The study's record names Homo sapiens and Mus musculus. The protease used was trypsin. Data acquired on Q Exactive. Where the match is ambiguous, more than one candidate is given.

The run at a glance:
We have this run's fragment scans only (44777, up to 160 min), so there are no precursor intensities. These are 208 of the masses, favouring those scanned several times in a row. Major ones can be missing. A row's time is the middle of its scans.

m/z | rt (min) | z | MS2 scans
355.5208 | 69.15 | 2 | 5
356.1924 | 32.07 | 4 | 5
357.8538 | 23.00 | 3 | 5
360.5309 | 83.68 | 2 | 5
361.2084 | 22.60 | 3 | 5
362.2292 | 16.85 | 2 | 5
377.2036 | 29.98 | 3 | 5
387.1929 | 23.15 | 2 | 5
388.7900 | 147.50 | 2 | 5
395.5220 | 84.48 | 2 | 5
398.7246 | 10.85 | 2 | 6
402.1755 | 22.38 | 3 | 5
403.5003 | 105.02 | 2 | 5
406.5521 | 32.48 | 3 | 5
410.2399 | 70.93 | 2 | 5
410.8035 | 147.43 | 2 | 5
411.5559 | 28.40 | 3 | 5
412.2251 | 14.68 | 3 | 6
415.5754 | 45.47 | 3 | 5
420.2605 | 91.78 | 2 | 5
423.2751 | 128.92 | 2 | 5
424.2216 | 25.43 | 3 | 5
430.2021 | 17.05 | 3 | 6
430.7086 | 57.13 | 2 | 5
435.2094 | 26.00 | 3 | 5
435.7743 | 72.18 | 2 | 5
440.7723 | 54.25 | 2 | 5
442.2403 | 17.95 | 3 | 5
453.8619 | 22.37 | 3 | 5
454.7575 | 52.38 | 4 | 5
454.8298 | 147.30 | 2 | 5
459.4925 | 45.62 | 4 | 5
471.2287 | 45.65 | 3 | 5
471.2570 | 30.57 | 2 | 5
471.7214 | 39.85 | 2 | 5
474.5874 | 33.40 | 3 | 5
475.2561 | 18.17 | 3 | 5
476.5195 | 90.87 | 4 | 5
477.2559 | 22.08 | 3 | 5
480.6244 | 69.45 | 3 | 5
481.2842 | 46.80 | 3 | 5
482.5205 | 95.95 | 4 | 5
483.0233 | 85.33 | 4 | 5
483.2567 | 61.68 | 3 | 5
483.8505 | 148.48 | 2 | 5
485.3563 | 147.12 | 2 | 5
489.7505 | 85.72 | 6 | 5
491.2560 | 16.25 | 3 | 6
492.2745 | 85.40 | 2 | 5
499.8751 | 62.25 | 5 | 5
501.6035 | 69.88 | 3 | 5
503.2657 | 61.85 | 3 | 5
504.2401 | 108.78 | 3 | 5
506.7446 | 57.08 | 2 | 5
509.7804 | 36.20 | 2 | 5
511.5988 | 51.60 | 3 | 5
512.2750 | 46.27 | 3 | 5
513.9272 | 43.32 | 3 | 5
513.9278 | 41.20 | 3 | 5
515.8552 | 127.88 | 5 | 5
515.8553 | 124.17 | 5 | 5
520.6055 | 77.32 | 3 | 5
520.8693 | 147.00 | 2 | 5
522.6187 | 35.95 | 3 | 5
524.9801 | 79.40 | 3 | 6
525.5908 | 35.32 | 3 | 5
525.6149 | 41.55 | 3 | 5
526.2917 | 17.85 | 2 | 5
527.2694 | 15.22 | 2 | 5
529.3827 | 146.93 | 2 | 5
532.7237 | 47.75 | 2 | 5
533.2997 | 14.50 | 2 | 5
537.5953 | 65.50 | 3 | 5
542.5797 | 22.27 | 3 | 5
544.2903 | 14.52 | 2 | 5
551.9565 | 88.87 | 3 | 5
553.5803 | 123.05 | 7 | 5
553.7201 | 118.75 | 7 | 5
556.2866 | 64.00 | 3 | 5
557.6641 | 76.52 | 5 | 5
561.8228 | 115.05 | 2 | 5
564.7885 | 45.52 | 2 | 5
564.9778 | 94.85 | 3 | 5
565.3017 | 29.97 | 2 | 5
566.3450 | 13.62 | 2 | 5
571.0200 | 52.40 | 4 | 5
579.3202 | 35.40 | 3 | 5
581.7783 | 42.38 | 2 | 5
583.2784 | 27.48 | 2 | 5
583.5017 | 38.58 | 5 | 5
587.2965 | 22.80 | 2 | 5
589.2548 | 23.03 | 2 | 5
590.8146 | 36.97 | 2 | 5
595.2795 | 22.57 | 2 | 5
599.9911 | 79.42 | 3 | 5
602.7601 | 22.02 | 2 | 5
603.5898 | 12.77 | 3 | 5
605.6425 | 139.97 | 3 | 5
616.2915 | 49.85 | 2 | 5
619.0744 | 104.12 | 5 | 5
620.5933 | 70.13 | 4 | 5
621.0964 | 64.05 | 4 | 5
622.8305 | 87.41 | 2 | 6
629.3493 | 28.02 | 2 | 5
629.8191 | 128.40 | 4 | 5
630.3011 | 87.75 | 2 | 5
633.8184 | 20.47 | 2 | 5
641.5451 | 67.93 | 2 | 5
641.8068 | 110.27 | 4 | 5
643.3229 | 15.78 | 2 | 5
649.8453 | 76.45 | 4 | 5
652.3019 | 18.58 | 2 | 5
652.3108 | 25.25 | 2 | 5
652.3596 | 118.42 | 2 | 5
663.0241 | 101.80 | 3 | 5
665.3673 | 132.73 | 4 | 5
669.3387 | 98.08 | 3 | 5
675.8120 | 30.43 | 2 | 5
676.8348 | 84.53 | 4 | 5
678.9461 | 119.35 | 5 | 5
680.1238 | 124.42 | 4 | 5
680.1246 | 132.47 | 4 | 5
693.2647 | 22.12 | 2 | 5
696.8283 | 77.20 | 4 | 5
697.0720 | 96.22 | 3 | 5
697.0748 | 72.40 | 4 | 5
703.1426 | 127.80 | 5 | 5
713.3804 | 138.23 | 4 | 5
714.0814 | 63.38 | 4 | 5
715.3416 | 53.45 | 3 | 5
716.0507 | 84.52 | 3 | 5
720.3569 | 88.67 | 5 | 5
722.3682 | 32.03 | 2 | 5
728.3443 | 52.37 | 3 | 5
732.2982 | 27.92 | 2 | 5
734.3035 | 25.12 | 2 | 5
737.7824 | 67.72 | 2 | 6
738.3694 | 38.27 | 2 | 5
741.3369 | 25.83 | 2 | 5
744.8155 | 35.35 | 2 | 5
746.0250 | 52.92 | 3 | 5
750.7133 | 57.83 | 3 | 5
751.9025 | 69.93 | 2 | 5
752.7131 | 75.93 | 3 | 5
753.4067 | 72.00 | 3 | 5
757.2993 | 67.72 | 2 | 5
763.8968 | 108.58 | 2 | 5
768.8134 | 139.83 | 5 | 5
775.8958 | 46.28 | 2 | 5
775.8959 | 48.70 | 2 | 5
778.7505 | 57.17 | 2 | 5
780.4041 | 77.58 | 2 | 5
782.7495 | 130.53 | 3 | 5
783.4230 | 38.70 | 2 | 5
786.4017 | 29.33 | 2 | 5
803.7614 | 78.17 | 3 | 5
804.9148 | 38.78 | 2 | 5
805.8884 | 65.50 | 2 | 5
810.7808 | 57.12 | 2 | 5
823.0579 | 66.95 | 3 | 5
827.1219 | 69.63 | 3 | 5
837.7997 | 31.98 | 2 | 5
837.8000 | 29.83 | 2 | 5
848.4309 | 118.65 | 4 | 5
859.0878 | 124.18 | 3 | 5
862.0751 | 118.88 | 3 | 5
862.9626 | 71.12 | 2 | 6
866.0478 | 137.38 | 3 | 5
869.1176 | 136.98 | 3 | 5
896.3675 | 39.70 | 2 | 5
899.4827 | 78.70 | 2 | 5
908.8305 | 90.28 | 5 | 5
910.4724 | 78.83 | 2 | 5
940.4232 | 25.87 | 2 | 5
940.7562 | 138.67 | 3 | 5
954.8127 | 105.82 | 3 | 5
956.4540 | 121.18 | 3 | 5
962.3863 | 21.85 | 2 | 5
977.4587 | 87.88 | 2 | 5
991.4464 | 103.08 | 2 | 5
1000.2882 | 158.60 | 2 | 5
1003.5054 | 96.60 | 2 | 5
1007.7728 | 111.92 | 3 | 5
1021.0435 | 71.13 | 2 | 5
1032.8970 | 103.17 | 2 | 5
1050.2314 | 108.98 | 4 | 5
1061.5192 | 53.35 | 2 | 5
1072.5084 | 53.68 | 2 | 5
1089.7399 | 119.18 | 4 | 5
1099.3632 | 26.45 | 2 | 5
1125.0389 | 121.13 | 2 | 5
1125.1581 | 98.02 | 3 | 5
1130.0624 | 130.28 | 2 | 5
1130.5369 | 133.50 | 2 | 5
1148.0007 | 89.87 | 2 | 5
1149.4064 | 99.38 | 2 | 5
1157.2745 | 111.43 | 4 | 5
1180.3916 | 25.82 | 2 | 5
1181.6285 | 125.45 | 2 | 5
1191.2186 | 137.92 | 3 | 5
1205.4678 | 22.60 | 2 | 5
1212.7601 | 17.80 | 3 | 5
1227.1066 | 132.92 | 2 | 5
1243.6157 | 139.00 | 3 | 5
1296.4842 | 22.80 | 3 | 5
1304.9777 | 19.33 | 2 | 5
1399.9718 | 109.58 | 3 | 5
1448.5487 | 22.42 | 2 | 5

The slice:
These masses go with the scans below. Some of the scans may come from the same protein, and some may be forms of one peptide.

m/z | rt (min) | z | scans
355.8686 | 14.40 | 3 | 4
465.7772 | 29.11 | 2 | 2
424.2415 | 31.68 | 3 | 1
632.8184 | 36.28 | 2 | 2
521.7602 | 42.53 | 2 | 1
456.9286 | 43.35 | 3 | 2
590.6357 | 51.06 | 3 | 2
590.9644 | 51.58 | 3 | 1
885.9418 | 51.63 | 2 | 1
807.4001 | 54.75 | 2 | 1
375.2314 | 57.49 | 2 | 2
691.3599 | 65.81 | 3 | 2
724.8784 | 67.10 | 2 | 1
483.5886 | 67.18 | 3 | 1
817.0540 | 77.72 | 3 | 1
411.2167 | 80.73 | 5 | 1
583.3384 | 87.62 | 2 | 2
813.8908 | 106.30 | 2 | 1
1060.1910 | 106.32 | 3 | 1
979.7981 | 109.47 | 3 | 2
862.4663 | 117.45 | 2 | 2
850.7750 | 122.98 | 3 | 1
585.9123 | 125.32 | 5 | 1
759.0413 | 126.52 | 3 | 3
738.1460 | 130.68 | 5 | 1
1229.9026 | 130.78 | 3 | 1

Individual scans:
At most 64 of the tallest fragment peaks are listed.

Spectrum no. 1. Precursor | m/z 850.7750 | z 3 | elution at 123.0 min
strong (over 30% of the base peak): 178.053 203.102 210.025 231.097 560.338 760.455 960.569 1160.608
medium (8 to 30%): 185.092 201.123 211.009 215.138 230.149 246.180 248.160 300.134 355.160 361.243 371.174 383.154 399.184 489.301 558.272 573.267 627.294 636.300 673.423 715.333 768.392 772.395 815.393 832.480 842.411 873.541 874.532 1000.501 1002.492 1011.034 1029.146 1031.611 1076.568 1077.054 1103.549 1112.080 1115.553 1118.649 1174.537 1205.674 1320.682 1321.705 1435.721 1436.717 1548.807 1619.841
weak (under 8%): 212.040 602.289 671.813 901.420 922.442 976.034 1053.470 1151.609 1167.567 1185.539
Candidate: TEPAMATTKAIDDSSASISLAQLTK (confident, 99%)
Protein: E3 ubiquitin-protein ligase RBBP6 (RBBP6, Q7Z6E9, Homo sapiens)
Assignments:
248.16	y(2) +TK
361.24	y(3) +L
489.30	y(4) +Q
560.34	y(5) +A
673.42	y(6) +L
760.46	y(7) +S
873.54	y(8) +I
960.57	y(9) +S
1031.61	y(10) +A
1118.65	y(11) +S
1205.67	y(12) +S
1320.68	y(13) +D
1435.72	y(14) +D
1548.81	y(15) +I
1619.84	y(16) +A
1011.03	y(20) 2+
1076.57	y(21) 2+ +M
1112.08	y(22) 2+ +A
1160.61	y(23) 2+ +P
231.10	b(2) +TE
399.18	b(4) +PA
1002.49	b(10)
230.15	y(2)-H2O
1103.55	y(22)-NH3 2+
1151.61	y(23)-H2O 2+
203.10	a(2)
201.12	int(SI)
215.14	int(LT)
371.17	int(PAMA)
573.27	int(PAMATT)
1436.72	y(14) isotope

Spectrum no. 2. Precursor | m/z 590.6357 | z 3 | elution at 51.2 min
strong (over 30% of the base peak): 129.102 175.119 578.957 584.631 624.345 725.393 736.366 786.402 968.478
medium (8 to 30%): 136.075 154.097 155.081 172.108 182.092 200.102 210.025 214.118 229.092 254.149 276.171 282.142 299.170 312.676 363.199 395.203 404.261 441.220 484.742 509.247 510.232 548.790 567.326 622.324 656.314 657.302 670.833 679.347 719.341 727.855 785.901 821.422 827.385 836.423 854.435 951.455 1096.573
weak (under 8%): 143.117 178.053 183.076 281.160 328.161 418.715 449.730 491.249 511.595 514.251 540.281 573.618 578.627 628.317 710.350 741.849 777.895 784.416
Candidate: QAVNNFKNETGYTKR (confident, 99%)
Protein: E3 ubiquitin-protein ligase RBBP6 (RBBP6, Q7Z6E9, Homo sapiens)
Assignments:
175.12	y(1) +R
404.26	y(3) +TK
567.33	y(4) +Y
624.35	y(5) +G
312.68	y(5) 2+
725.39	y(6) +T
363.20	y(6) 2+
854.44	y(7) +E
968.48	y(8) +N
484.74	y(8) 2+
1096.57	y(9) +K
548.79	y(9) 2+
622.32	y(10) 2+ +F
679.35	y(11) 2+ +N
736.37	y(12) 2+ +N
491.25	y(12) 3+
785.90	y(13) 2+ +V
821.42	y(14) 2+ +A
200.10	b(2) +QA
299.17	b(3) +V
836.42	y(7)-H2O
418.72	y(7)-H2O 2+
951.46	y(8)-NH3
540.28	y(9)-NH3 2+
670.83	y(11)-NH3 2+
727.86	y(12)-NH3 2+
182.09	b(2)-H2O
183.08	b(2)-NH3
281.16	b(3)-H2O
282.14	b(3)-NH3
395.20	b(4)-H2O
509.25	b(5)-H2O
510.23	b(5)-NH3
656.31	b(6)-H2O
657.30	b(6)-NH3
784.42	b(7)-H2O
449.73	b(8)-H2O 2+
514.25	b(9)-H2O 2+
172.11	a(2)
584.63	prec-H2O 3+
214.12	int(VN)
229.09	int(NN)
276.17	int(FK)
328.16	int(VNN)
136.08	imm(Y)
786.40	y(13) 2+ isotope

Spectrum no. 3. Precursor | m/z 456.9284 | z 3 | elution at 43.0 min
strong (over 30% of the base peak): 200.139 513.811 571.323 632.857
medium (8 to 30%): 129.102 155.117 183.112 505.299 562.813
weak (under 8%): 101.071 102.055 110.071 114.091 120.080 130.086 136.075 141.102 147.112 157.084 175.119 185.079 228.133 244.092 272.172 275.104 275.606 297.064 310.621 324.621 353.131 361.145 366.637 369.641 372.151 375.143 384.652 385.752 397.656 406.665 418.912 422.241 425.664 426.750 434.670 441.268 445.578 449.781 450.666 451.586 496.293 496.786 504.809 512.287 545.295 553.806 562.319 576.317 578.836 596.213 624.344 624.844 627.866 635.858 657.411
Candidate: NIDQQIKTRPR (confident, 99%)
Protein: Pre-mRNA-splicing factor 38B (PRPF38B, Q5VTL8, Homo sapiens)
Assignments:
175.12	y(1) +R
272.17	y(2) +P
657.41	y(5) +KTR
385.75	y(6) 2+ +I
449.78	y(7) 2+ +Q
513.81	y(8) 2+ +Q
571.32	y(9) 2+ +D
627.87	y(10) 2+ +I
418.91	y(10) 3+
228.13	b(2) +NI
512.29	y(4)-NH3
441.27	y(7)-NH3 2+
504.81	y(8)-H2O 2+
505.30	y(8)-NH3 2+
562.32	y(9)-H2O 2+
562.81	y(9)-NH3 2+
200.14	a(2)
244.09	int(DQ)
372.15	int(DQQ)
101.07	imm(Q)

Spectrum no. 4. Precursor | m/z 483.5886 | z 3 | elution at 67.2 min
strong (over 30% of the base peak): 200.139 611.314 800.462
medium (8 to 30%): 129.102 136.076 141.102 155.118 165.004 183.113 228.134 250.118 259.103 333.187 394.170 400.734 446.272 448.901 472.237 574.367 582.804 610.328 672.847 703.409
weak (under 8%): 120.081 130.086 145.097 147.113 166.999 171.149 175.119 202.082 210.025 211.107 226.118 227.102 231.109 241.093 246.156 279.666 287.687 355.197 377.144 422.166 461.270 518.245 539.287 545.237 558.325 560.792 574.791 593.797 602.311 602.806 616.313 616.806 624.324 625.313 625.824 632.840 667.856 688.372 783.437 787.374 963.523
Candidate: NIGSNYPEKLSAR (confident, 99%)
Protein: E3 ubiquitin-protein ligase RBBP6 (RBBP6, Q7Z6E9, Homo sapiens)
Assignments:
175.12	y(1) +R
246.16	y(2) +A
333.19	y(3) +S
446.27	y(4) +L
574.37	y(5) +K
287.69	y(5) 2+
703.41	y(6) +E
800.46	y(7) +P
400.73	y(7) 2+
963.52	y(8) +Y
539.29	y(9) 2+ +N
582.80	y(10) 2+ +S
611.31	y(11) 2+ +G
667.86	y(12) 2+ +I
228.13	b(2) +NI
783.44	y(7)-NH3
602.81	y(11)-NH3 2+
211.11	b(2)-NH3
200.14	a(2)
202.08	int(SN)
227.10	int(PE)
241.09	int(GSN-H2O)
259.10	int(GSN)
355.20	int(PEK)
422.17	int(GSNY)
136.08	imm(Y)

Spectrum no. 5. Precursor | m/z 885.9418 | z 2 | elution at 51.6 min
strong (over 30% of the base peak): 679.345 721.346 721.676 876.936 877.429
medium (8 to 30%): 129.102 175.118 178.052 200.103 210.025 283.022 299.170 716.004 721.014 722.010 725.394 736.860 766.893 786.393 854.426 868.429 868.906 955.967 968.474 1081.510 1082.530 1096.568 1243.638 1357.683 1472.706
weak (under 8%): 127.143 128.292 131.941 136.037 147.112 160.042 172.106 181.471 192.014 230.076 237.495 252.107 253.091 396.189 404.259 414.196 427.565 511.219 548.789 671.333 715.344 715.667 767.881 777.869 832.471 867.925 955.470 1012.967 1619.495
Relative to scan 2, the neutral mass is about 0.98 Da heavier. The peaks in common include that scan's y(1), y(3), y(6), y(7), y(8), y(9), y(9) 2+ and y(11) 2+. Shifted by that mass, divided by the ion's charge: scan 2's y(12) 2+ to 736.86, y(13) 2+ to 786.39.
Candidate: QAVN(+0.98)NFKNETGYTKR (confident, 99%)
Protein: E3 ubiquitin-protein ligase RBBP6 (RBBP6, Q7Z6E9, Homo sapiens)
Assignments:
175.12	y(1) +R
404.26	y(3) +TK
725.39	y(6) +TGY
854.43	y(7) +E
968.47	y(8) +N
1096.57	y(9) +K
548.79	y(9) 2+
1243.64	y(10) +F
1357.68	y(11) +N
679.35	y(11) 2+
1472.71	y(12) +N(+0.98)
736.86	y(12) 2+
786.39	y(13) 2+ +V
200.10	b(2) +QA
299.17	b(3) +V
414.20	b(4) +N(+0.98)
777.87	y(13)-NH3 2+
396.19	b(4)-H2O
511.22	b(5)-NH3
172.11	a(2)
876.94	prec-H2O 2+
877.43	prec-NH3 2+
230.08	int(N(+0.98)N)

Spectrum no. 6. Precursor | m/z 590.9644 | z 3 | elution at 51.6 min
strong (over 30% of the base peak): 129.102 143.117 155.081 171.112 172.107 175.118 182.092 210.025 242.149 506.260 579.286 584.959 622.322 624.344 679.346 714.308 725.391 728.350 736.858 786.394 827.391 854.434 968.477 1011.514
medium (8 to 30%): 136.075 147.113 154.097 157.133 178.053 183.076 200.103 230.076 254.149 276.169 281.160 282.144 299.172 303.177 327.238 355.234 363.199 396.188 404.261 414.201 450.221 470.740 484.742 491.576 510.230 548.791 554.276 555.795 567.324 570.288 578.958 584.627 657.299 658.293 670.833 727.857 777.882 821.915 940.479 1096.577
The same neutral mass as scan 5, in a different charge state and at about the same time. Shared peaks include that scan's y(6), y(7), y(8), y(9), y(9) 2+, y(11) 2+, y(12) 2+ and y(13) 2+.
Candidate: QAVN(+0.98)NFKNETGYTKR (fairly confident, 95%)
Protein: E3 ubiquitin-protein ligase RBBP6 (RBBP6, Q7Z6E9, Homo sapiens)
Assignments:
175.12	y(1) +R
404.26	y(3) +TK
567.32	y(4) +Y
624.34	y(5) +G
725.39	y(6) +T
363.20	y(6) 2+
854.43	y(7) +E
968.48	y(8) +N
484.74	y(8) 2+
1096.58	y(9) +K
548.79	y(9) 2+
622.32	y(10) 2+ +F
679.35	y(11) 2+ +N
736.86	y(12) 2+ +N(+0.98)
491.58	y(12) 3+
786.39	y(13) 2+ +V
821.92	y(14) 2+ +A
200.10	b(2) +QA
299.17	b(3) +V
414.20	b(4) +N(+0.98)
670.83	y(11)-NH3 2+
727.86	y(12)-H2O 2+
728.35	y(12)-NH3 2+
777.88	y(13)-NH3 2+
182.09	b(2)-H2O
183.08	b(2)-NH3
281.16	b(3)-H2O
282.14	b(3)-NH3
396.19	b(4)-H2O
510.23	b(5)-H2O
657.30	b(6)-H2O
450.22	b(8)-H2O 2+
172.11	a(2)
584.96	prec-H2O 3+
143.12	int(AV-CO)
171.11	int(AV)
230.08	int(N(+0.98)N)
276.17	int(FK)
136.08	imm(Y)

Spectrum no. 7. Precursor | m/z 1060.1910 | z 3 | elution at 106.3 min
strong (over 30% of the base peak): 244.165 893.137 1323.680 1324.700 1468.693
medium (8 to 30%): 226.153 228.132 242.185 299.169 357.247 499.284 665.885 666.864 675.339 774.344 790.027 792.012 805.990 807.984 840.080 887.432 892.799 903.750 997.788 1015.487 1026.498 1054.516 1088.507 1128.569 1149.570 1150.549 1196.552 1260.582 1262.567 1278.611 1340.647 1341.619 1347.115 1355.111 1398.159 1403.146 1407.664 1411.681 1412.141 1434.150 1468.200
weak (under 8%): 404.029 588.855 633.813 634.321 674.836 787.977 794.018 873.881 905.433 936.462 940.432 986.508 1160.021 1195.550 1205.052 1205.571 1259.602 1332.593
Candidate: LKAADC(+57.02)DLQITNAQTKEEYTDDNALIPK (confident, 99%)
Protein: E3 ubiquitin-protein ligase RBBP6 (RBBP6, Q7Z6E9, Homo sapiens)
Assignments:
244.17	y(2) +PK
357.25	y(3) +I
986.51	y(9)
1149.57	y(10) +Y
1278.61	y(11) +E
1407.66	y(12) +E
1340.65	y(23) 2+
1398.16	y(24) 2+ +D
242.19	b(2) +LK
499.28	b(5) +AAD
774.34	b(7) +C(+57.02)D
887.43	b(8) +L
1015.49	b(9) +Q
1128.57	b(10) +I
1205.05	b(21) 2+
1262.57	b(22) 2+ +D
1355.11	b(24) 2+ +NA
1411.68	b(25) 2+ +L
1468.20	b(26) 2+ +I
226.15	y(2)-H2O
1088.51	b(19)-NH3 2+
1196.55	b(21)-NH3 2+
1403.15	b(25)-NH3 2+
1054.52	prec-NH3 3+
299.17	int(NAL)
1468.69	b(26) 2+ isotope

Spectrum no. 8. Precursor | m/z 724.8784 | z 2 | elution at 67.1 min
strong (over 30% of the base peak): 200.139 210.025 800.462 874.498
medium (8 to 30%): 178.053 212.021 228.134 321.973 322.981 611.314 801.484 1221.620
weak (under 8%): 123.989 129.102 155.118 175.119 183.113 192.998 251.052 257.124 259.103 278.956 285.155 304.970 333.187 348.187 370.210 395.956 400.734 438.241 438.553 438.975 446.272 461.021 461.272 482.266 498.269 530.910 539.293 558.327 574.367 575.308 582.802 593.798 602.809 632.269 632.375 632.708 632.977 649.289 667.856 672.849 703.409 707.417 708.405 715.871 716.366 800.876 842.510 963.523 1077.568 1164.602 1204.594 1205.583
The same neutral mass as scan 4, at another charge and at about the same time. The peaks in common include scan 4's y(6), y(7), y(7) 2+, y(8), y(9) 2+, y(10) 2+, y(11) 2+ and y(12) 2+.
Candidate: NIGSNYPEKLSAR (confident, 99%)
Protein: E3 ubiquitin-protein ligase RBBP6 (RBBP6, Q7Z6E9, Homo sapiens)
Assignments:
175.12	y(1) +R
333.19	y(3) +SA
446.27	y(4) +L
574.37	y(5) +K
703.41	y(6) +E
800.46	y(7) +P
400.73	y(7) 2+
963.52	y(8) +Y
482.27	y(8) 2+
1077.57	y(9) +N
539.29	y(9) 2+
1164.60	y(10) +S
582.80	y(10) 2+
1221.62	y(11) +G
611.31	y(11) 2+
667.86	y(12) 2+ +I
228.13	b(2) +NI
285.16	b(3) +G
649.29	b(6) +SNY
1204.59	y(11)-NH3
632.27	b(6)-NH3
200.14	a(2)
715.87	prec-H2O 2+
716.37	prec-NH3 2+
259.10	int(GSN)

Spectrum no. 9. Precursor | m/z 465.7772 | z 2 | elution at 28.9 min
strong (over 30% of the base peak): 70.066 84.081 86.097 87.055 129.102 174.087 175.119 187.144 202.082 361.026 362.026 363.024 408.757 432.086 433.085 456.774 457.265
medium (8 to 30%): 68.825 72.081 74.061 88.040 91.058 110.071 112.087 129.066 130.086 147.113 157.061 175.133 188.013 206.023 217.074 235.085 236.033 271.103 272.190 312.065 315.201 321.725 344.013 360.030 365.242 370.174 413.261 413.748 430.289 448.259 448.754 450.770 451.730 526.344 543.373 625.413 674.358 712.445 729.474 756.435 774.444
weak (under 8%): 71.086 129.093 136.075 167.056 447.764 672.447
Candidate: NSSVIVRR (confident, 99%)
Protein: E3 ubiquitin-protein ligase RBBP6 (RBBP6, Q7Z6E9, Homo sapiens)
Assignments:
175.12	y(1) +R
430.29	y(3) +VR
543.37	y(4) +I
272.19	y(4) 2+
321.73	y(5) 2+ +V
729.47	y(6) +S
365.24	y(6) 2+
408.76	y(7) 2+ +S
202.08	b(2) +NS
756.44	b(7)
413.26	y(3)-NH3
526.34	y(4)-NH3
625.41	y(5)-NH3
712.45	y(6)-NH3
271.10	b(3)-H2O
370.17	b(4)-H2O
87.06	a(1)
174.09	a(2)
456.77	prec-H2O 2+
457.27	prec-NH3 2+
72.08	imm(V)
86.10	imm(L/I)
112.09	imm(R-NH3)

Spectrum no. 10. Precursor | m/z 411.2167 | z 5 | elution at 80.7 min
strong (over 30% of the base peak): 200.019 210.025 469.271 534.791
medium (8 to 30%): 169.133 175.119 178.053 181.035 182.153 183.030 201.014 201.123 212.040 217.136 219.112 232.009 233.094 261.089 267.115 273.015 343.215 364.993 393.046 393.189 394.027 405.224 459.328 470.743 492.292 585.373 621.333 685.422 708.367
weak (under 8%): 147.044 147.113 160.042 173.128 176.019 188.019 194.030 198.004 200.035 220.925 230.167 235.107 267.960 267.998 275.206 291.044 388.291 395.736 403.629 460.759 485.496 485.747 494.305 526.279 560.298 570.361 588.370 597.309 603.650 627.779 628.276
Candidate: LMEVC(+57.02)KEKDFSPEALKK (fairly confident, 90%)
Protein: Eukaryotic translation initiation factor 3 subunit H (EIF3H, O15372, Homo sapiens)
Assignments:
147.11	y(1) +K
275.21	y(2) +K
388.29	y(3) +L
459.33	y(4) +A
230.17	y(4) 2+
588.37	y(5) +E
685.42	y(6) +P
343.22	y(6) 2+
560.30	y(14) 3+
570.36	y(5)-H2O
217.14	a(2)

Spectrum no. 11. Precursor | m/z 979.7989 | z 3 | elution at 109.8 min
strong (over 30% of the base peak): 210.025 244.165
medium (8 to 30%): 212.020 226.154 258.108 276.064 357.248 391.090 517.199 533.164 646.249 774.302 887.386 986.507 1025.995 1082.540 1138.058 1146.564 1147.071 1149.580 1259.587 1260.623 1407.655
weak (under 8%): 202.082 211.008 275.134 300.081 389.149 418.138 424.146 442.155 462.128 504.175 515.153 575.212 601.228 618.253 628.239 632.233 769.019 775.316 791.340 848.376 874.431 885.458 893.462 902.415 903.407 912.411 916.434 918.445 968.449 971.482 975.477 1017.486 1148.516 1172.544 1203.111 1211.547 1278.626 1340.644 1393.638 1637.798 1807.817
Relative to scan 7, the neutral mass is about 241.18 Da lighter. Recurring here: that scan's y(2), y(3), y(9), y(10), y(11), y(12) and y(23) 2+. Moved by the same mass: that scan's b(5) to 258.11 (b(3) here), b(7) to 533.16 (b(5) here), b(8) to 646.25 (b(6) here), b(9) to 774.30 (b(7) here), b(10) to 887.39 (b(8) here).
Candidate: AADC(+57.02)DLQITNAQTKEEYTDDNALIPK (confident, 99%)
Protein: E3 ubiquitin-protein ligase RBBP6 (RBBP6, Q7Z6E9, Homo sapiens)
Assignments:
244.17	y(2) +PK
357.25	y(3) +I
885.46	y(8)
986.51	y(9) +T
1149.58	y(10) +Y
1278.63	y(11) +E
1407.66	y(12) +E
918.45	y(16) 2+
975.48	y(17) 2+ +N
1026.00	y(18) 2+ +T
1082.54	y(19) 2+ +I
1146.56	y(20) 2+ +Q
1203.11	y(21) 2+ +L
1260.62	y(22) 2+ +D
1340.64	y(23) 2+ +C(+57.02)
258.11	b(3) +AAD
418.14	b(4) +C(+57.02)
533.16	b(5) +D
646.25	b(6) +L
774.30	b(7) +Q
887.39	b(8) +I
226.15	y(2)-H2O
874.43	y(15)-NH3 2+
1017.49	y(18)-NH3 2+
1138.06	y(20)-NH3 2+
515.15	b(5)-H2O
628.24	b(6)-H2O
618.25	a(6)
276.06	int(DC(+57.02))
389.15	int(C(+57.02)DL)
391.09	int(DC(+57.02)D)
462.13	int(ADC(+57.02)D)
504.18	int(DC(+57.02)DL)
1147.07	y(20) 2+ isotope

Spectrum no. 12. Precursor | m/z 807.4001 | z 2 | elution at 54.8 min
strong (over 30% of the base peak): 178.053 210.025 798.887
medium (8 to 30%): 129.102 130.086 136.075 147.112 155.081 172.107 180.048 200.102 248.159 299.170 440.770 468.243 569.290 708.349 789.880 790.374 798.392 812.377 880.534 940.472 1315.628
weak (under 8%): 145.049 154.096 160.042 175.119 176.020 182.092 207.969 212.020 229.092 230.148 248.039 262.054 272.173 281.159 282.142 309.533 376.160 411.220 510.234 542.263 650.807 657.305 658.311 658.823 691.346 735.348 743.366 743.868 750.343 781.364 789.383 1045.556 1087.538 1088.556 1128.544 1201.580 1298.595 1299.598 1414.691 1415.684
Relative to scan 2, the neutral mass is about 156.10 Da lighter. The peaks in common include scan 2's b(2) and b(3). Moved by the same mass: that scan's y(3) to 248.16 (y(2) here), y(4) to 411.22 (y(3) here), y(5) to 468.24 (y(4) here), y(6) to 569.29 (y(5) here), y(8) to 812.38 (y(7) here).
Candidate: QAVNNFKNETGYTK (confident, 99%)
Protein: E3 ubiquitin-protein ligase RBBP6 (RBBP6, Q7Z6E9, Homo sapiens)
Assignments:
147.11	y(1) +K
248.16	y(2) +T
411.22	y(3) +Y
468.24	y(4) +G
569.29	y(5) +T
812.38	y(7) +NE
940.47	y(8) +K
1087.54	y(9) +F
1201.58	y(10) +N
1315.63	y(11) +N
658.31	y(11) 2+
1414.69	y(12) +V
743.37	y(13) 2+ +A
200.10	b(2) +QA
299.17	b(3) +V
129.10	y(1)-H2O
130.09	y(1)-NH3
230.15	y(2)-H2O
1298.60	y(11)-NH3
182.09	b(2)-H2O
281.16	b(3)-H2O
282.14	b(3)-NH3
1128.54	b(10)-H2O
172.11	a(2)
798.39	prec-H2O 2+
798.89	prec-NH3 2+
229.09	int(NN)
376.16	int(NNF)
136.08	imm(Y)
743.87	y(13) 2+ isotope
1299.60	y(11)-NH3 isotope
1415.68	y(12) isotope

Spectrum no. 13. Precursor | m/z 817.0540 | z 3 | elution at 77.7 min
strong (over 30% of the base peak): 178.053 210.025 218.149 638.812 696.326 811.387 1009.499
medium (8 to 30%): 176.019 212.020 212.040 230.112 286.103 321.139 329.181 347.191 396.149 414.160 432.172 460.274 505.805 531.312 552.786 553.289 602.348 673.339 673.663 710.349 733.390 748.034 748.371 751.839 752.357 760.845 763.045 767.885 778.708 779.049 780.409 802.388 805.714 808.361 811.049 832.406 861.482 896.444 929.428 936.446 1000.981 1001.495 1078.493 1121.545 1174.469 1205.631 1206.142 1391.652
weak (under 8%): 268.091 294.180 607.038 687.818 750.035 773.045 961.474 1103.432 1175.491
Candidate: N(+0.98)STQPEKESNLDRLNEQGNFK (fairly confident, 85%) or other (doubtful, 15%)
Protein: E3 ubiquitin-protein ligase RBBP6 (RBBP6, Q7Z6E9, Homo sapiens)
Assignments:
294.18	y(2) +FK
553.29	y(9) 2+
767.89	y(13) 2+
832.41	y(14) 2+ +E
896.44	y(15) 2+ +K
1009.50	y(17) 2+ +PE
432.17	b(4)
1078.49	b(19) 2+
1000.98	y(17)-NH3 2+
286.10	b(3)-H2O
414.16	b(4)-H2O
811.05	prec-H2O 3+
811.39	prec-NH3 3+

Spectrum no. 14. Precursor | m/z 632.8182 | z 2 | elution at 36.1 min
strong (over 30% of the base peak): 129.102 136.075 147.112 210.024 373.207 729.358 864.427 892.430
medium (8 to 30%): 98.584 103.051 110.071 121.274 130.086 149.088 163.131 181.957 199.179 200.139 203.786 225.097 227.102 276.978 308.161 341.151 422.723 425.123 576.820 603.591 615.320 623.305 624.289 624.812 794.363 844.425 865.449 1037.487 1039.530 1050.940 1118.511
Candidate: SRNIGSNYPEK (confident, 98%)
Protein: E3 ubiquitin-protein ligase RBBP6 (RBBP6, Q7Z6E9, Homo sapiens)
Assignments:
147.11	y(1) +K
373.21	y(3) +PE
794.36	y(7)
615.32	b(6)
308.16	b(6) 2+
729.36	b(7) +N
892.43	b(8) +Y
1118.51	b(10) +PE
129.10	y(1)-H2O
130.09	y(1)-NH3
341.15	b(3)-NH3
864.43	a(8)
136.08	imm(Y)

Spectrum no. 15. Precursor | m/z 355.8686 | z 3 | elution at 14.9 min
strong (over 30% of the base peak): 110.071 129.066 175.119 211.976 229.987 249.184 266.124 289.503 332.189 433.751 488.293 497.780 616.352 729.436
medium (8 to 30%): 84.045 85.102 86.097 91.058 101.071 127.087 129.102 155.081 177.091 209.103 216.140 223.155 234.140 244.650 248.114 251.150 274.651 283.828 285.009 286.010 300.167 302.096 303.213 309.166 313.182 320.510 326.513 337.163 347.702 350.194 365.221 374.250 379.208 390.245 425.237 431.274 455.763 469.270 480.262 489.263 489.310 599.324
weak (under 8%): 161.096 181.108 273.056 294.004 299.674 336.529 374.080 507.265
Candidate: AGAHLQGGAKR (confident, 99%)
Protein: Glyceraldehyde-3-phosphate dehydrogenase (GAPDH, P04406, Homo sapiens)
Assignments:
175.12	y(1) +R
303.21	y(2) +K
374.25	y(3) +A
431.27	y(4) +G
216.14	y(4) 2+
488.29	y(5) +G
244.65	y(5) 2+
616.35	y(6) +Q
729.44	y(7) +L
365.22	y(7) 2+
433.75	y(8) 2+ +H
289.50	y(8) 3+
469.27	y(9) 2+ +A
313.18	y(9) 3+
497.78	y(10) 2+ +G
332.19	y(10) 3+
129.07	b(2) +AG
337.16	b(4) +AH
599.32	y(6)-NH3
300.17	y(6)-NH3 2+
425.24	y(8)-NH3 2+
489.26	y(10)-NH3 2+
101.07	a(2)
309.17	a(4)
350.19	prec-NH3 3+
181.11	int(AH-CO)
209.10	int(AH)
223.16	int(HL-CO)
251.15	int(HL)
266.12	int(GAH)
379.21	int(HLQ)
84.05	imm(Q-NH3)
86.10	imm(L/I)
110.07	imm(H)

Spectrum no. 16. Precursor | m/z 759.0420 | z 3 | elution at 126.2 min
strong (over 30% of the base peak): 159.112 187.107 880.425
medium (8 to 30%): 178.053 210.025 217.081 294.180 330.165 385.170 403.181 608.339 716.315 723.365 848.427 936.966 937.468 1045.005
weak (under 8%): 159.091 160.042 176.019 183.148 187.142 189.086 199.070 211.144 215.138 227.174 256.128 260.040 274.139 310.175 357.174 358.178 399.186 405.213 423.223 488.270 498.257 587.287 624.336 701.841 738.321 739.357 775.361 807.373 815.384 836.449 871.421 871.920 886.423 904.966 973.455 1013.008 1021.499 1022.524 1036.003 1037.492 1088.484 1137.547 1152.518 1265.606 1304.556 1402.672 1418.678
Candidate: no confident match

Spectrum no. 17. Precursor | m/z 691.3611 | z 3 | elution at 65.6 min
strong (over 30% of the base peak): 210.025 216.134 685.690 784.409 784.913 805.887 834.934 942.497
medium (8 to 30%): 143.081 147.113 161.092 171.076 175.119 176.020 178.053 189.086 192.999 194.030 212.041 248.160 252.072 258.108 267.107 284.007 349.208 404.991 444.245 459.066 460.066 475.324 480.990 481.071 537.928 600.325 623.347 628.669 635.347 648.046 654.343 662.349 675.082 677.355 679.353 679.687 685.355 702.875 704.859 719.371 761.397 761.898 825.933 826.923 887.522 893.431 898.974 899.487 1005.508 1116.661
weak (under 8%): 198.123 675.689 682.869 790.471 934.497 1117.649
Candidate: STSKTYVISRTEPAMATTK (confident, 99%)
Protein: E3 ubiquitin-protein ligase RBBP6 (RBBP6, Q7Z6E9, Homo sapiens)
Assignments:
147.11	y(1) +K
248.16	y(2) +T
349.21	y(3) +T
719.37	y(7)
702.88	y(13) 2+
784.41	y(14) 2+ +Y
834.93	y(15) 2+ +T
898.97	y(16) 2+ +K
942.50	y(17) 2+ +S
628.67	y(17) 3+
662.35	y(18) 3+ +T
189.09	b(2) +ST
677.36	b(12) 2+
761.40	b(14) 2+ +PA
826.92	b(15) 2+ +M
825.93	y(15)-H2O 2+
171.08	b(2)-H2O
258.11	b(3)-H2O
161.09	a(2)
685.36	prec-H2O 3+
685.69	prec-NH3 3+
761.90	b(14) 2+ isotope
784.91	y(14) 2+ isotope

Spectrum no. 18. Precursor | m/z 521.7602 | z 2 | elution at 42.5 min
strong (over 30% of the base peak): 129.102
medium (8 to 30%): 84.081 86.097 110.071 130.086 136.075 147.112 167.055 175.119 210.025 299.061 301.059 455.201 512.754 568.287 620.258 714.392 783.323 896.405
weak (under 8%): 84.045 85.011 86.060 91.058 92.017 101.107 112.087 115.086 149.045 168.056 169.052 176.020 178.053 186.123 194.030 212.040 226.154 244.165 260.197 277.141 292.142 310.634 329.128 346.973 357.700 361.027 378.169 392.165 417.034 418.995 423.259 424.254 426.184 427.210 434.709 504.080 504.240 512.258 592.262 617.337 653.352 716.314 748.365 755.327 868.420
Candidate: C(+39.99)GKPGHYIK (tentative, 60%) or other (tentative, 40%)
Protein: E3 ubiquitin-protein ligase RBBP6 (RBBP6, Q7Z6E9, Homo sapiens), if the peptide is right
Assignments:
147.11	y(1) +K
260.20	y(2) +I
423.26	y(3) +Y
617.34	y(5) +GH
714.39	y(6) +P
357.70	y(6) 2+
329.13	b(3) +C(+39.99)GK
426.18	b(4) +P
620.26	b(6) +GH
310.63	b(6) 2+
783.32	b(7) +Y
392.17	b(7) 2+
896.41	b(8) +I
129.10	y(1)-H2O
130.09	y(1)-NH3
592.26	a(6)
755.33	a(7)
512.75	prec-H2O 2+
292.14	int(PGH)
455.20	int(PGHY)
568.29	int(PGHYI)
84.08	imm(K-NH3)
86.10	imm(L/I)
101.11	imm(K)
110.07	imm(H)
136.08	imm(Y)

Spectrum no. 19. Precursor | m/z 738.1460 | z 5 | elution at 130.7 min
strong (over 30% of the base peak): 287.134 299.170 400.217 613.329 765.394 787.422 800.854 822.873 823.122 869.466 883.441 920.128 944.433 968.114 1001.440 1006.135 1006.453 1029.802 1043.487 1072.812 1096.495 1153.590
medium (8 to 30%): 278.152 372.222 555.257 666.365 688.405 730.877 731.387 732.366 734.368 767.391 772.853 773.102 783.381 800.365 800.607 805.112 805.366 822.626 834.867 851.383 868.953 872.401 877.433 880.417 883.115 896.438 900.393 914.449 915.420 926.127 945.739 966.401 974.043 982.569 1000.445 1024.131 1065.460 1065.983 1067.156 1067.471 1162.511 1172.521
Candidate: TANLAEANASEEDKIKAMMSQSGHEYDPINYMK (fairly confident, 90%)
Protein: E3 ubiquitin-protein ligase RBBP6 (RBBP6, Q7Z6E9, Homo sapiens)
Assignments:
278.15	y(2) +MK
555.26	y(4) +NY
765.39	y(6) +PI
880.42	y(7) +D
1043.49	y(8) +Y
1172.52	y(9) +E
834.87	y(14) 2+
900.39	y(15) 2+ +M
1001.44	y(17) 2+ +AM
1065.46	y(18) 2+ +K
872.40	y(22) 3+
915.42	y(23) 3+ +E
944.43	y(24) 3+ +S
968.11	y(25) 3+ +A
1006.14	y(26) 3+ +N
1029.80	y(27) 3+ +A
1072.81	y(28) 3+ +E
1096.50	y(29) 3+ +A
287.13	b(3) +TAN
400.22	b(4) +L
372.22	a(4)
299.17	int(ANL)

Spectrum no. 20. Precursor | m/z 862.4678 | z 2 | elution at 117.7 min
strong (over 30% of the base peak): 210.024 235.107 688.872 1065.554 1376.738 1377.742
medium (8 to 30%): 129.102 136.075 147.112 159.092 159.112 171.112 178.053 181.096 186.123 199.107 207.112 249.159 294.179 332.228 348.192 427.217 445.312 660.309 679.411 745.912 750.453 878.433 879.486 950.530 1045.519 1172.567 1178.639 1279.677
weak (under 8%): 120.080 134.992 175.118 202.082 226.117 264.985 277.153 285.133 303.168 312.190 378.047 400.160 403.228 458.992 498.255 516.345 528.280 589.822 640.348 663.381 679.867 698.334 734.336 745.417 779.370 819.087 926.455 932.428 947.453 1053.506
Candidate: YAIPTIDAEAYAIGKK (confident, 99%)
Protein: E3 ubiquitin-protein ligase RBBP6 (RBBP6, Q7Z6E9, Homo sapiens)
Assignments:
147.11	y(1) +K
332.23	y(3) +GK
445.31	y(4) +I
516.35	y(5) +A
679.41	y(6) +Y
750.45	y(7) +A
879.49	y(8) +E
950.53	y(9) +A
1065.55	y(10) +D
1178.64	y(11) +I
589.82	y(11) 2+
1279.68	y(12) +T
640.35	y(12) 2+
1376.74	y(13) +P
688.87	y(13) 2+
745.42	y(14) 2+ +I
235.11	b(2) +YA
348.19	b(3) +I
1045.52	b(10)
129.10	y(1)-H2O
679.87	y(13)-H2O 2+
528.28	b(5)-H2O
207.11	a(2)
171.11	int(IG)
181.10	int(PT-H2O)
186.12	int(GK)
199.11	int(PT)
294.18	int(IPT-H2O)
312.19	int(IPT)
427.22	int(PTID)
498.26	int(PTIDA)
136.08	imm(Y)
1377.74	y(13) isotope

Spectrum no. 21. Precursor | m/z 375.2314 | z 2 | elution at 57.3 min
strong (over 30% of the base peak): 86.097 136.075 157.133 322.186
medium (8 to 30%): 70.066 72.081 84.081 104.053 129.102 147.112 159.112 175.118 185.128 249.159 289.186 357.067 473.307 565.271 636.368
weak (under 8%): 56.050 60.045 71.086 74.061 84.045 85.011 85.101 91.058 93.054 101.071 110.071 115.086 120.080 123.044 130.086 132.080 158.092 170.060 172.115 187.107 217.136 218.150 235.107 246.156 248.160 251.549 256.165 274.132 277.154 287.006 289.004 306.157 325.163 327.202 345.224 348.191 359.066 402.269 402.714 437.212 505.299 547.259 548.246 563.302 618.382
Candidate: LYAIAAK (confident, 98%)
Protein: Leucine-rich PPR motif-containing protein, mitochondrial (LRPPRC, P42704, Homo sapiens) (or a close relative)
Assignments:
147.11	y(1) +K
218.15	y(2) +A
289.19	y(3) +A
402.27	y(4) +I
473.31	y(5) +A
636.37	y(6) +Y
277.15	b(2) +LY
348.19	b(3) +A
129.10	y(1)-H2O
130.09	y(1)-NH3
249.16	a(2)
157.13	int(AI-CO)
185.13	int(AI)
235.11	int(YA)
256.17	int(AIA)
327.20	int(AIAA)
84.08	imm(K-NH3)
86.10	imm(L/I)
136.08	imm(Y)

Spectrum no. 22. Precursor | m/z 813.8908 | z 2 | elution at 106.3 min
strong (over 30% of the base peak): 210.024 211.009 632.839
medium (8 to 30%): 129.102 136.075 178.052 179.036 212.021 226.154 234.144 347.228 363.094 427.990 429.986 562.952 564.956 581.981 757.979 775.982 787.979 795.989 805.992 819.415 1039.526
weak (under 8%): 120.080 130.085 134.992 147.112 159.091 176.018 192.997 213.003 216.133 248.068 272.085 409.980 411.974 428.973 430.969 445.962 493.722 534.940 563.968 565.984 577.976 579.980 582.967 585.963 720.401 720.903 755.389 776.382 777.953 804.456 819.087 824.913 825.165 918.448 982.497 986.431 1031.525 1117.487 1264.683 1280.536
Candidate: SC(+57.02)DPKGPLMMYISK (confident, 99%)
Protein: Elongation factor 2 (EEF2, P13639, Homo sapiens)
Assignments:
147.11	y(1) +K
234.14	y(2) +S
347.23	y(3) +I
982.50	y(8)
1039.53	y(9) +G
1264.68	y(11) +PK
632.84	y(11) 2+
248.07	b(2) +SC(+57.02)
363.09	b(3) +D
986.43	b(9)
493.72	b(9) 2+
1117.49	b(10) +M
1280.54	b(11) +Y
129.10	y(1)-H2O
130.09	y(1)-NH3
216.13	y(2)-H2O
136.08	imm(Y)

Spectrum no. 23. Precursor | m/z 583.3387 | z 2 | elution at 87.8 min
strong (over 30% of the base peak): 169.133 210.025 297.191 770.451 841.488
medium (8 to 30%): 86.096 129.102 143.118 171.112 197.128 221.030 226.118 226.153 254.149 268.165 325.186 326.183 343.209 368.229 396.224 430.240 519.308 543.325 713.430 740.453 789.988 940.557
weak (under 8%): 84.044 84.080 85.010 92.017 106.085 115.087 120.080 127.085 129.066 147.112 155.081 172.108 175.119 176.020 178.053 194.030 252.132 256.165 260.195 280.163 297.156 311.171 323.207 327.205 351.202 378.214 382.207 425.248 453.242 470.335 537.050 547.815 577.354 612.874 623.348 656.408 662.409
Candidate: AGPVAGGLLSPAR (confident, 99%)
Protein: Leucine-rich PPR motif-containing protein, mitochondrial (LRPPRC, P42704, Homo sapiens)
Assignments:
175.12	y(1) +R
343.21	y(3) +PA
430.24	y(4) +S
543.33	y(5) +L
656.41	y(6) +L
713.43	y(7) +G
770.45	y(8) +G
841.49	y(9) +A
940.56	y(10) +V
519.31	y(11) 2+ +P
547.82	y(12) 2+ +G
129.07	b(2) +AG
226.12	b(3) +P
325.19	b(4) +V
396.22	b(5) +A
453.24	b(6) +G
623.35	b(8) +GL
326.18	y(3)-NH3
378.21	b(5)-H2O
297.19	a(4)
368.23	a(5)
425.25	a(6)
127.09	int(GP-CO)
143.12	int(VA-CO)
155.08	int(GP)
169.13	int(PV-CO)
171.11	int(VA)
197.13	int(PV)
254.15	int(GPV)
268.17	int(PVA)
382.21	int(PVAGG)
86.10	imm(L/I)

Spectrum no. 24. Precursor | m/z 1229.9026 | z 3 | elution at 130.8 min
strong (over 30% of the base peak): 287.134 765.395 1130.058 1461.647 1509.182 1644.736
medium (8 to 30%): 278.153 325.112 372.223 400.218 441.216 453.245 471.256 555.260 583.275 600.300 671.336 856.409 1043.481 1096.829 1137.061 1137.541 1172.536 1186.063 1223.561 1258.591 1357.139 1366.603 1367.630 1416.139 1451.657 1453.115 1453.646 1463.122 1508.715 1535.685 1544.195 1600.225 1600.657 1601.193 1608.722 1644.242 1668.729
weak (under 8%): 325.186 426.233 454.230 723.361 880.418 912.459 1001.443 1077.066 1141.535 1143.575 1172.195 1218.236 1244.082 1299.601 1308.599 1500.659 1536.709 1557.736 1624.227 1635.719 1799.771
Candidate: TANLAEANASEEDKIKAMMSQSGHEYDPINYMK via the M+1 peak (confident, 99%)
Protein: E3 ubiquitin-protein ligase RBBP6 (RBBP6, Q7Z6E9, Homo sapiens)
Assignments:
278.15	y(2) +MK
441.22	y(3) +Y
555.26	y(4) +N
765.40	y(6) +PI
880.42	y(7) +D
1043.48	y(8) +Y
1172.54	y(9) +E
1366.60	y(11) +GH
1453.65	y(12) +S
1668.73	y(14) +SQ
1799.77	y(15) +M
1186.06	y(20) 2+
1416.14	y(24) 2+
1451.66	y(25) 2+ +A
1544.20	y(27) 2+ +AN
1608.72	y(28) 2+ +E
1644.24	y(29) 2+ +A
1172.20	y(31) 3+ +NL
287.13	b(3) +TAN
400.22	b(4) +L
471.26	b(5) +A
600.30	b(6) +E
671.34	b(7) +A
856.41	b(9) +NA
1557.74	b(15)
1461.65	b(27) 2+
1299.60	y(22)-NH3 2+
1535.69	y(27)-NH3 2+
1635.72	y(29)-NH3 2+
453.25	b(5)-H2O
454.23	b(5)-NH3
583.28	b(6)-NH3
372.22	a(4)
1223.56	prec-H2O 3+
325.19	int(PIN)
1644.74	y(29) 2+ isotope

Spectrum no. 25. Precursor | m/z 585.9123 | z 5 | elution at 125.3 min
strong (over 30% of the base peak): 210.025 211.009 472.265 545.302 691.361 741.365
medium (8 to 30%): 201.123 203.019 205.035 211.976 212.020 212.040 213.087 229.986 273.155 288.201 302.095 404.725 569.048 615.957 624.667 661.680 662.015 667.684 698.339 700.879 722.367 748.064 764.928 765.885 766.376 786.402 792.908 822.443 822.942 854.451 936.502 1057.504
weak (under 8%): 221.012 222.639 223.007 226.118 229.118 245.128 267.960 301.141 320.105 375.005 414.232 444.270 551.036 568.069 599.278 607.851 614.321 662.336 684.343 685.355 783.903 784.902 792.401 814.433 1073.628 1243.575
Candidate: ARPFPDGLAEDIDKGEVSARQELKQR (fairly confident, 90%)
Protein: Elongation factor 2 (EEF2, P13639, Homo sapiens)
Assignments:
607.85	y(10) 2+
700.88	y(12) 2+ +GE
764.93	y(13) 2+ +K
822.44	y(14) 2+ +D
936.50	y(16) 2+ +DI
624.67	y(16) 3+
667.68	y(17) 3+ +E
691.36	y(18) 3+ +A
748.06	y(20) 3+ +GL
786.40	y(21) 3+ +D
472.27	b(4)
684.34	b(6) +PD
741.37	b(7) +G
854.45	b(8) +L
444.27	a(4)
414.23	int(IDKG)
822.94	y(14) 2+ isotope

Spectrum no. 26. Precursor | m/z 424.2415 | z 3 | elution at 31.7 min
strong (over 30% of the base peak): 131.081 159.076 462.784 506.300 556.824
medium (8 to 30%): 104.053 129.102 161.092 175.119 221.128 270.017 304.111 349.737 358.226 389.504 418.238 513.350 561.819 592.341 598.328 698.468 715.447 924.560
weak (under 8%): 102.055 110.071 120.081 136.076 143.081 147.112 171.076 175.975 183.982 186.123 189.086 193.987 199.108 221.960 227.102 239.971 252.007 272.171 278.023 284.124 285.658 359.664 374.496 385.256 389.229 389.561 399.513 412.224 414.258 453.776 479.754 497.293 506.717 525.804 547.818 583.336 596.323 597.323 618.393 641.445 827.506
Candidate: SATSPEGKKLPR (confident, 99%)
Protein: Elongation factor 2 (EEF2, P13639, Homo sapiens)
Assignments:
175.12	y(1) +R
272.17	y(2) +P
385.26	y(3) +L
513.35	y(4) +K
641.45	y(5) +K
698.47	y(6) +G
349.74	y(6) 2+
827.51	y(7) +E
414.26	y(7) 2+
924.56	y(8) +P
462.78	y(8) 2+
506.30	y(9) 2+ +S
556.82	y(10) 2+ +T
592.34	y(11) 2+ +A
159.08	b(2) +SA
453.78	y(8)-H2O 2+
497.29	y(9)-H2O 2+
547.82	y(10)-H2O 2+
583.34	y(11)-H2O 2+
131.08	a(2)
418.24	prec-H2O 3+
161.09	int(TS-CO)
171.08	int(TS-H2O)
186.12	int(GK)
189.09	int(TS)
199.11	int(PE-CO)
227.10	int(PE)
284.12	int(PEG)
102.06	imm(E)

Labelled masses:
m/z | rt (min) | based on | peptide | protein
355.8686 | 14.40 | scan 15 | AGAHLQGGAKR | GAPDH
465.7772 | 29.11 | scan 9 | NSSVIVRR | RBBP6
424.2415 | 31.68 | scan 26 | SATSPEGKKLPR | EEF2
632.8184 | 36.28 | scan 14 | SRNIGSNYPEK | RBBP6
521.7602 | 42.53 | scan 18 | C(+39.99)GKPGHYIK (uncertain) | RBBP6, if the peptide is right
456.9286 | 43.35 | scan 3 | NIDQQIKTRPR | PRPF38B
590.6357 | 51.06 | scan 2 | QAVNNFKNETGYTKR | RBBP6
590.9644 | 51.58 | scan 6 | QAVN(+0.98)NFKNETGYTKR | RBBP6
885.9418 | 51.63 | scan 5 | QAVN(+0.98)NFKNETGYTKR | RBBP6
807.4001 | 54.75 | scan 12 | QAVNNFKNETGYTK | RBBP6
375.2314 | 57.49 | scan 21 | LYAIAAK | LRPPRC (or a close relative)
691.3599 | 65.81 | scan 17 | STSKTYVISRTEPAMATTK | RBBP6
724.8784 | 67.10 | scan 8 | NIGSNYPEKLSAR | RBBP6
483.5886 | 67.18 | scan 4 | NIGSNYPEKLSAR | RBBP6
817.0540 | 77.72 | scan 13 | N(+0.98)STQPEKESNLDRLNEQGNFK | RBBP6
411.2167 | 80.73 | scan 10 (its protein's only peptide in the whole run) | LMEVC(+57.02)KEKDFSPEALKK | EIF3H (rests on one peptide)
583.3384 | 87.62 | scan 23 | AGPVAGGLLSPAR | LRPPRC
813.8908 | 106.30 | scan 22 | SC(+57.02)DPKGPLMMYISK | EEF2
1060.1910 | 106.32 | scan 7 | LKAADC(+57.02)DLQITNAQTKEEYTDDNALIPK | RBBP6
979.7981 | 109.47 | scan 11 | AADC(+57.02)DLQITNAQTKEEYTDDNALIPK | RBBP6
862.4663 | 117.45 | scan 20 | YAIPTIDAEAYAIGKK | RBBP6
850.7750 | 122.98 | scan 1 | TEPAMATTKAIDDSSASISLAQLTK | RBBP6
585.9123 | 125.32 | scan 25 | ARPFPDGLAEDIDKGEVSARQELKQR | EEF2
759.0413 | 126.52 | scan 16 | unknown | -
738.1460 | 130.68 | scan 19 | TANLAEANASEEDKIKAMMSQSGHEYDPINYMK | RBBP6
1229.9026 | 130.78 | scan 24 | TANLAEANASEEDKIKAMMSQSGHEYDPINYMK via the M+1 peak | RBBP6

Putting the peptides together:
- Scans 1, 2, 4, 5, 6, 7, 8, 9, 11, 12, 13, 14, 17, 19, 20 and 24: 12 peptides of E3 ubiquitin-protein ligase RBBP6 (RBBP6, Q7Z6E9, Homo sapiens). These scans cover residues 39-74, 82-149, 218-233, 317-331, 891-905 and 1421-1441 of its 1792 residues. Scan 18 may belong here too.
- Scans 21 and 23: 2 peptides of Leucine-rich PPR motif-containing protein, mitochondrial (LRPPRC, P42704, Homo sapiens). These scans cover residues 45-64 of its 1394 residues. 1 of the peptides could also come from a close relative.
- Scans 22, 25 and 26: 3 peptides of Elongation factor 2 (EEF2, P13639, Homo sapiens). These scans cover residues 276-287, 387-400 and 606-631 of its 858 residues.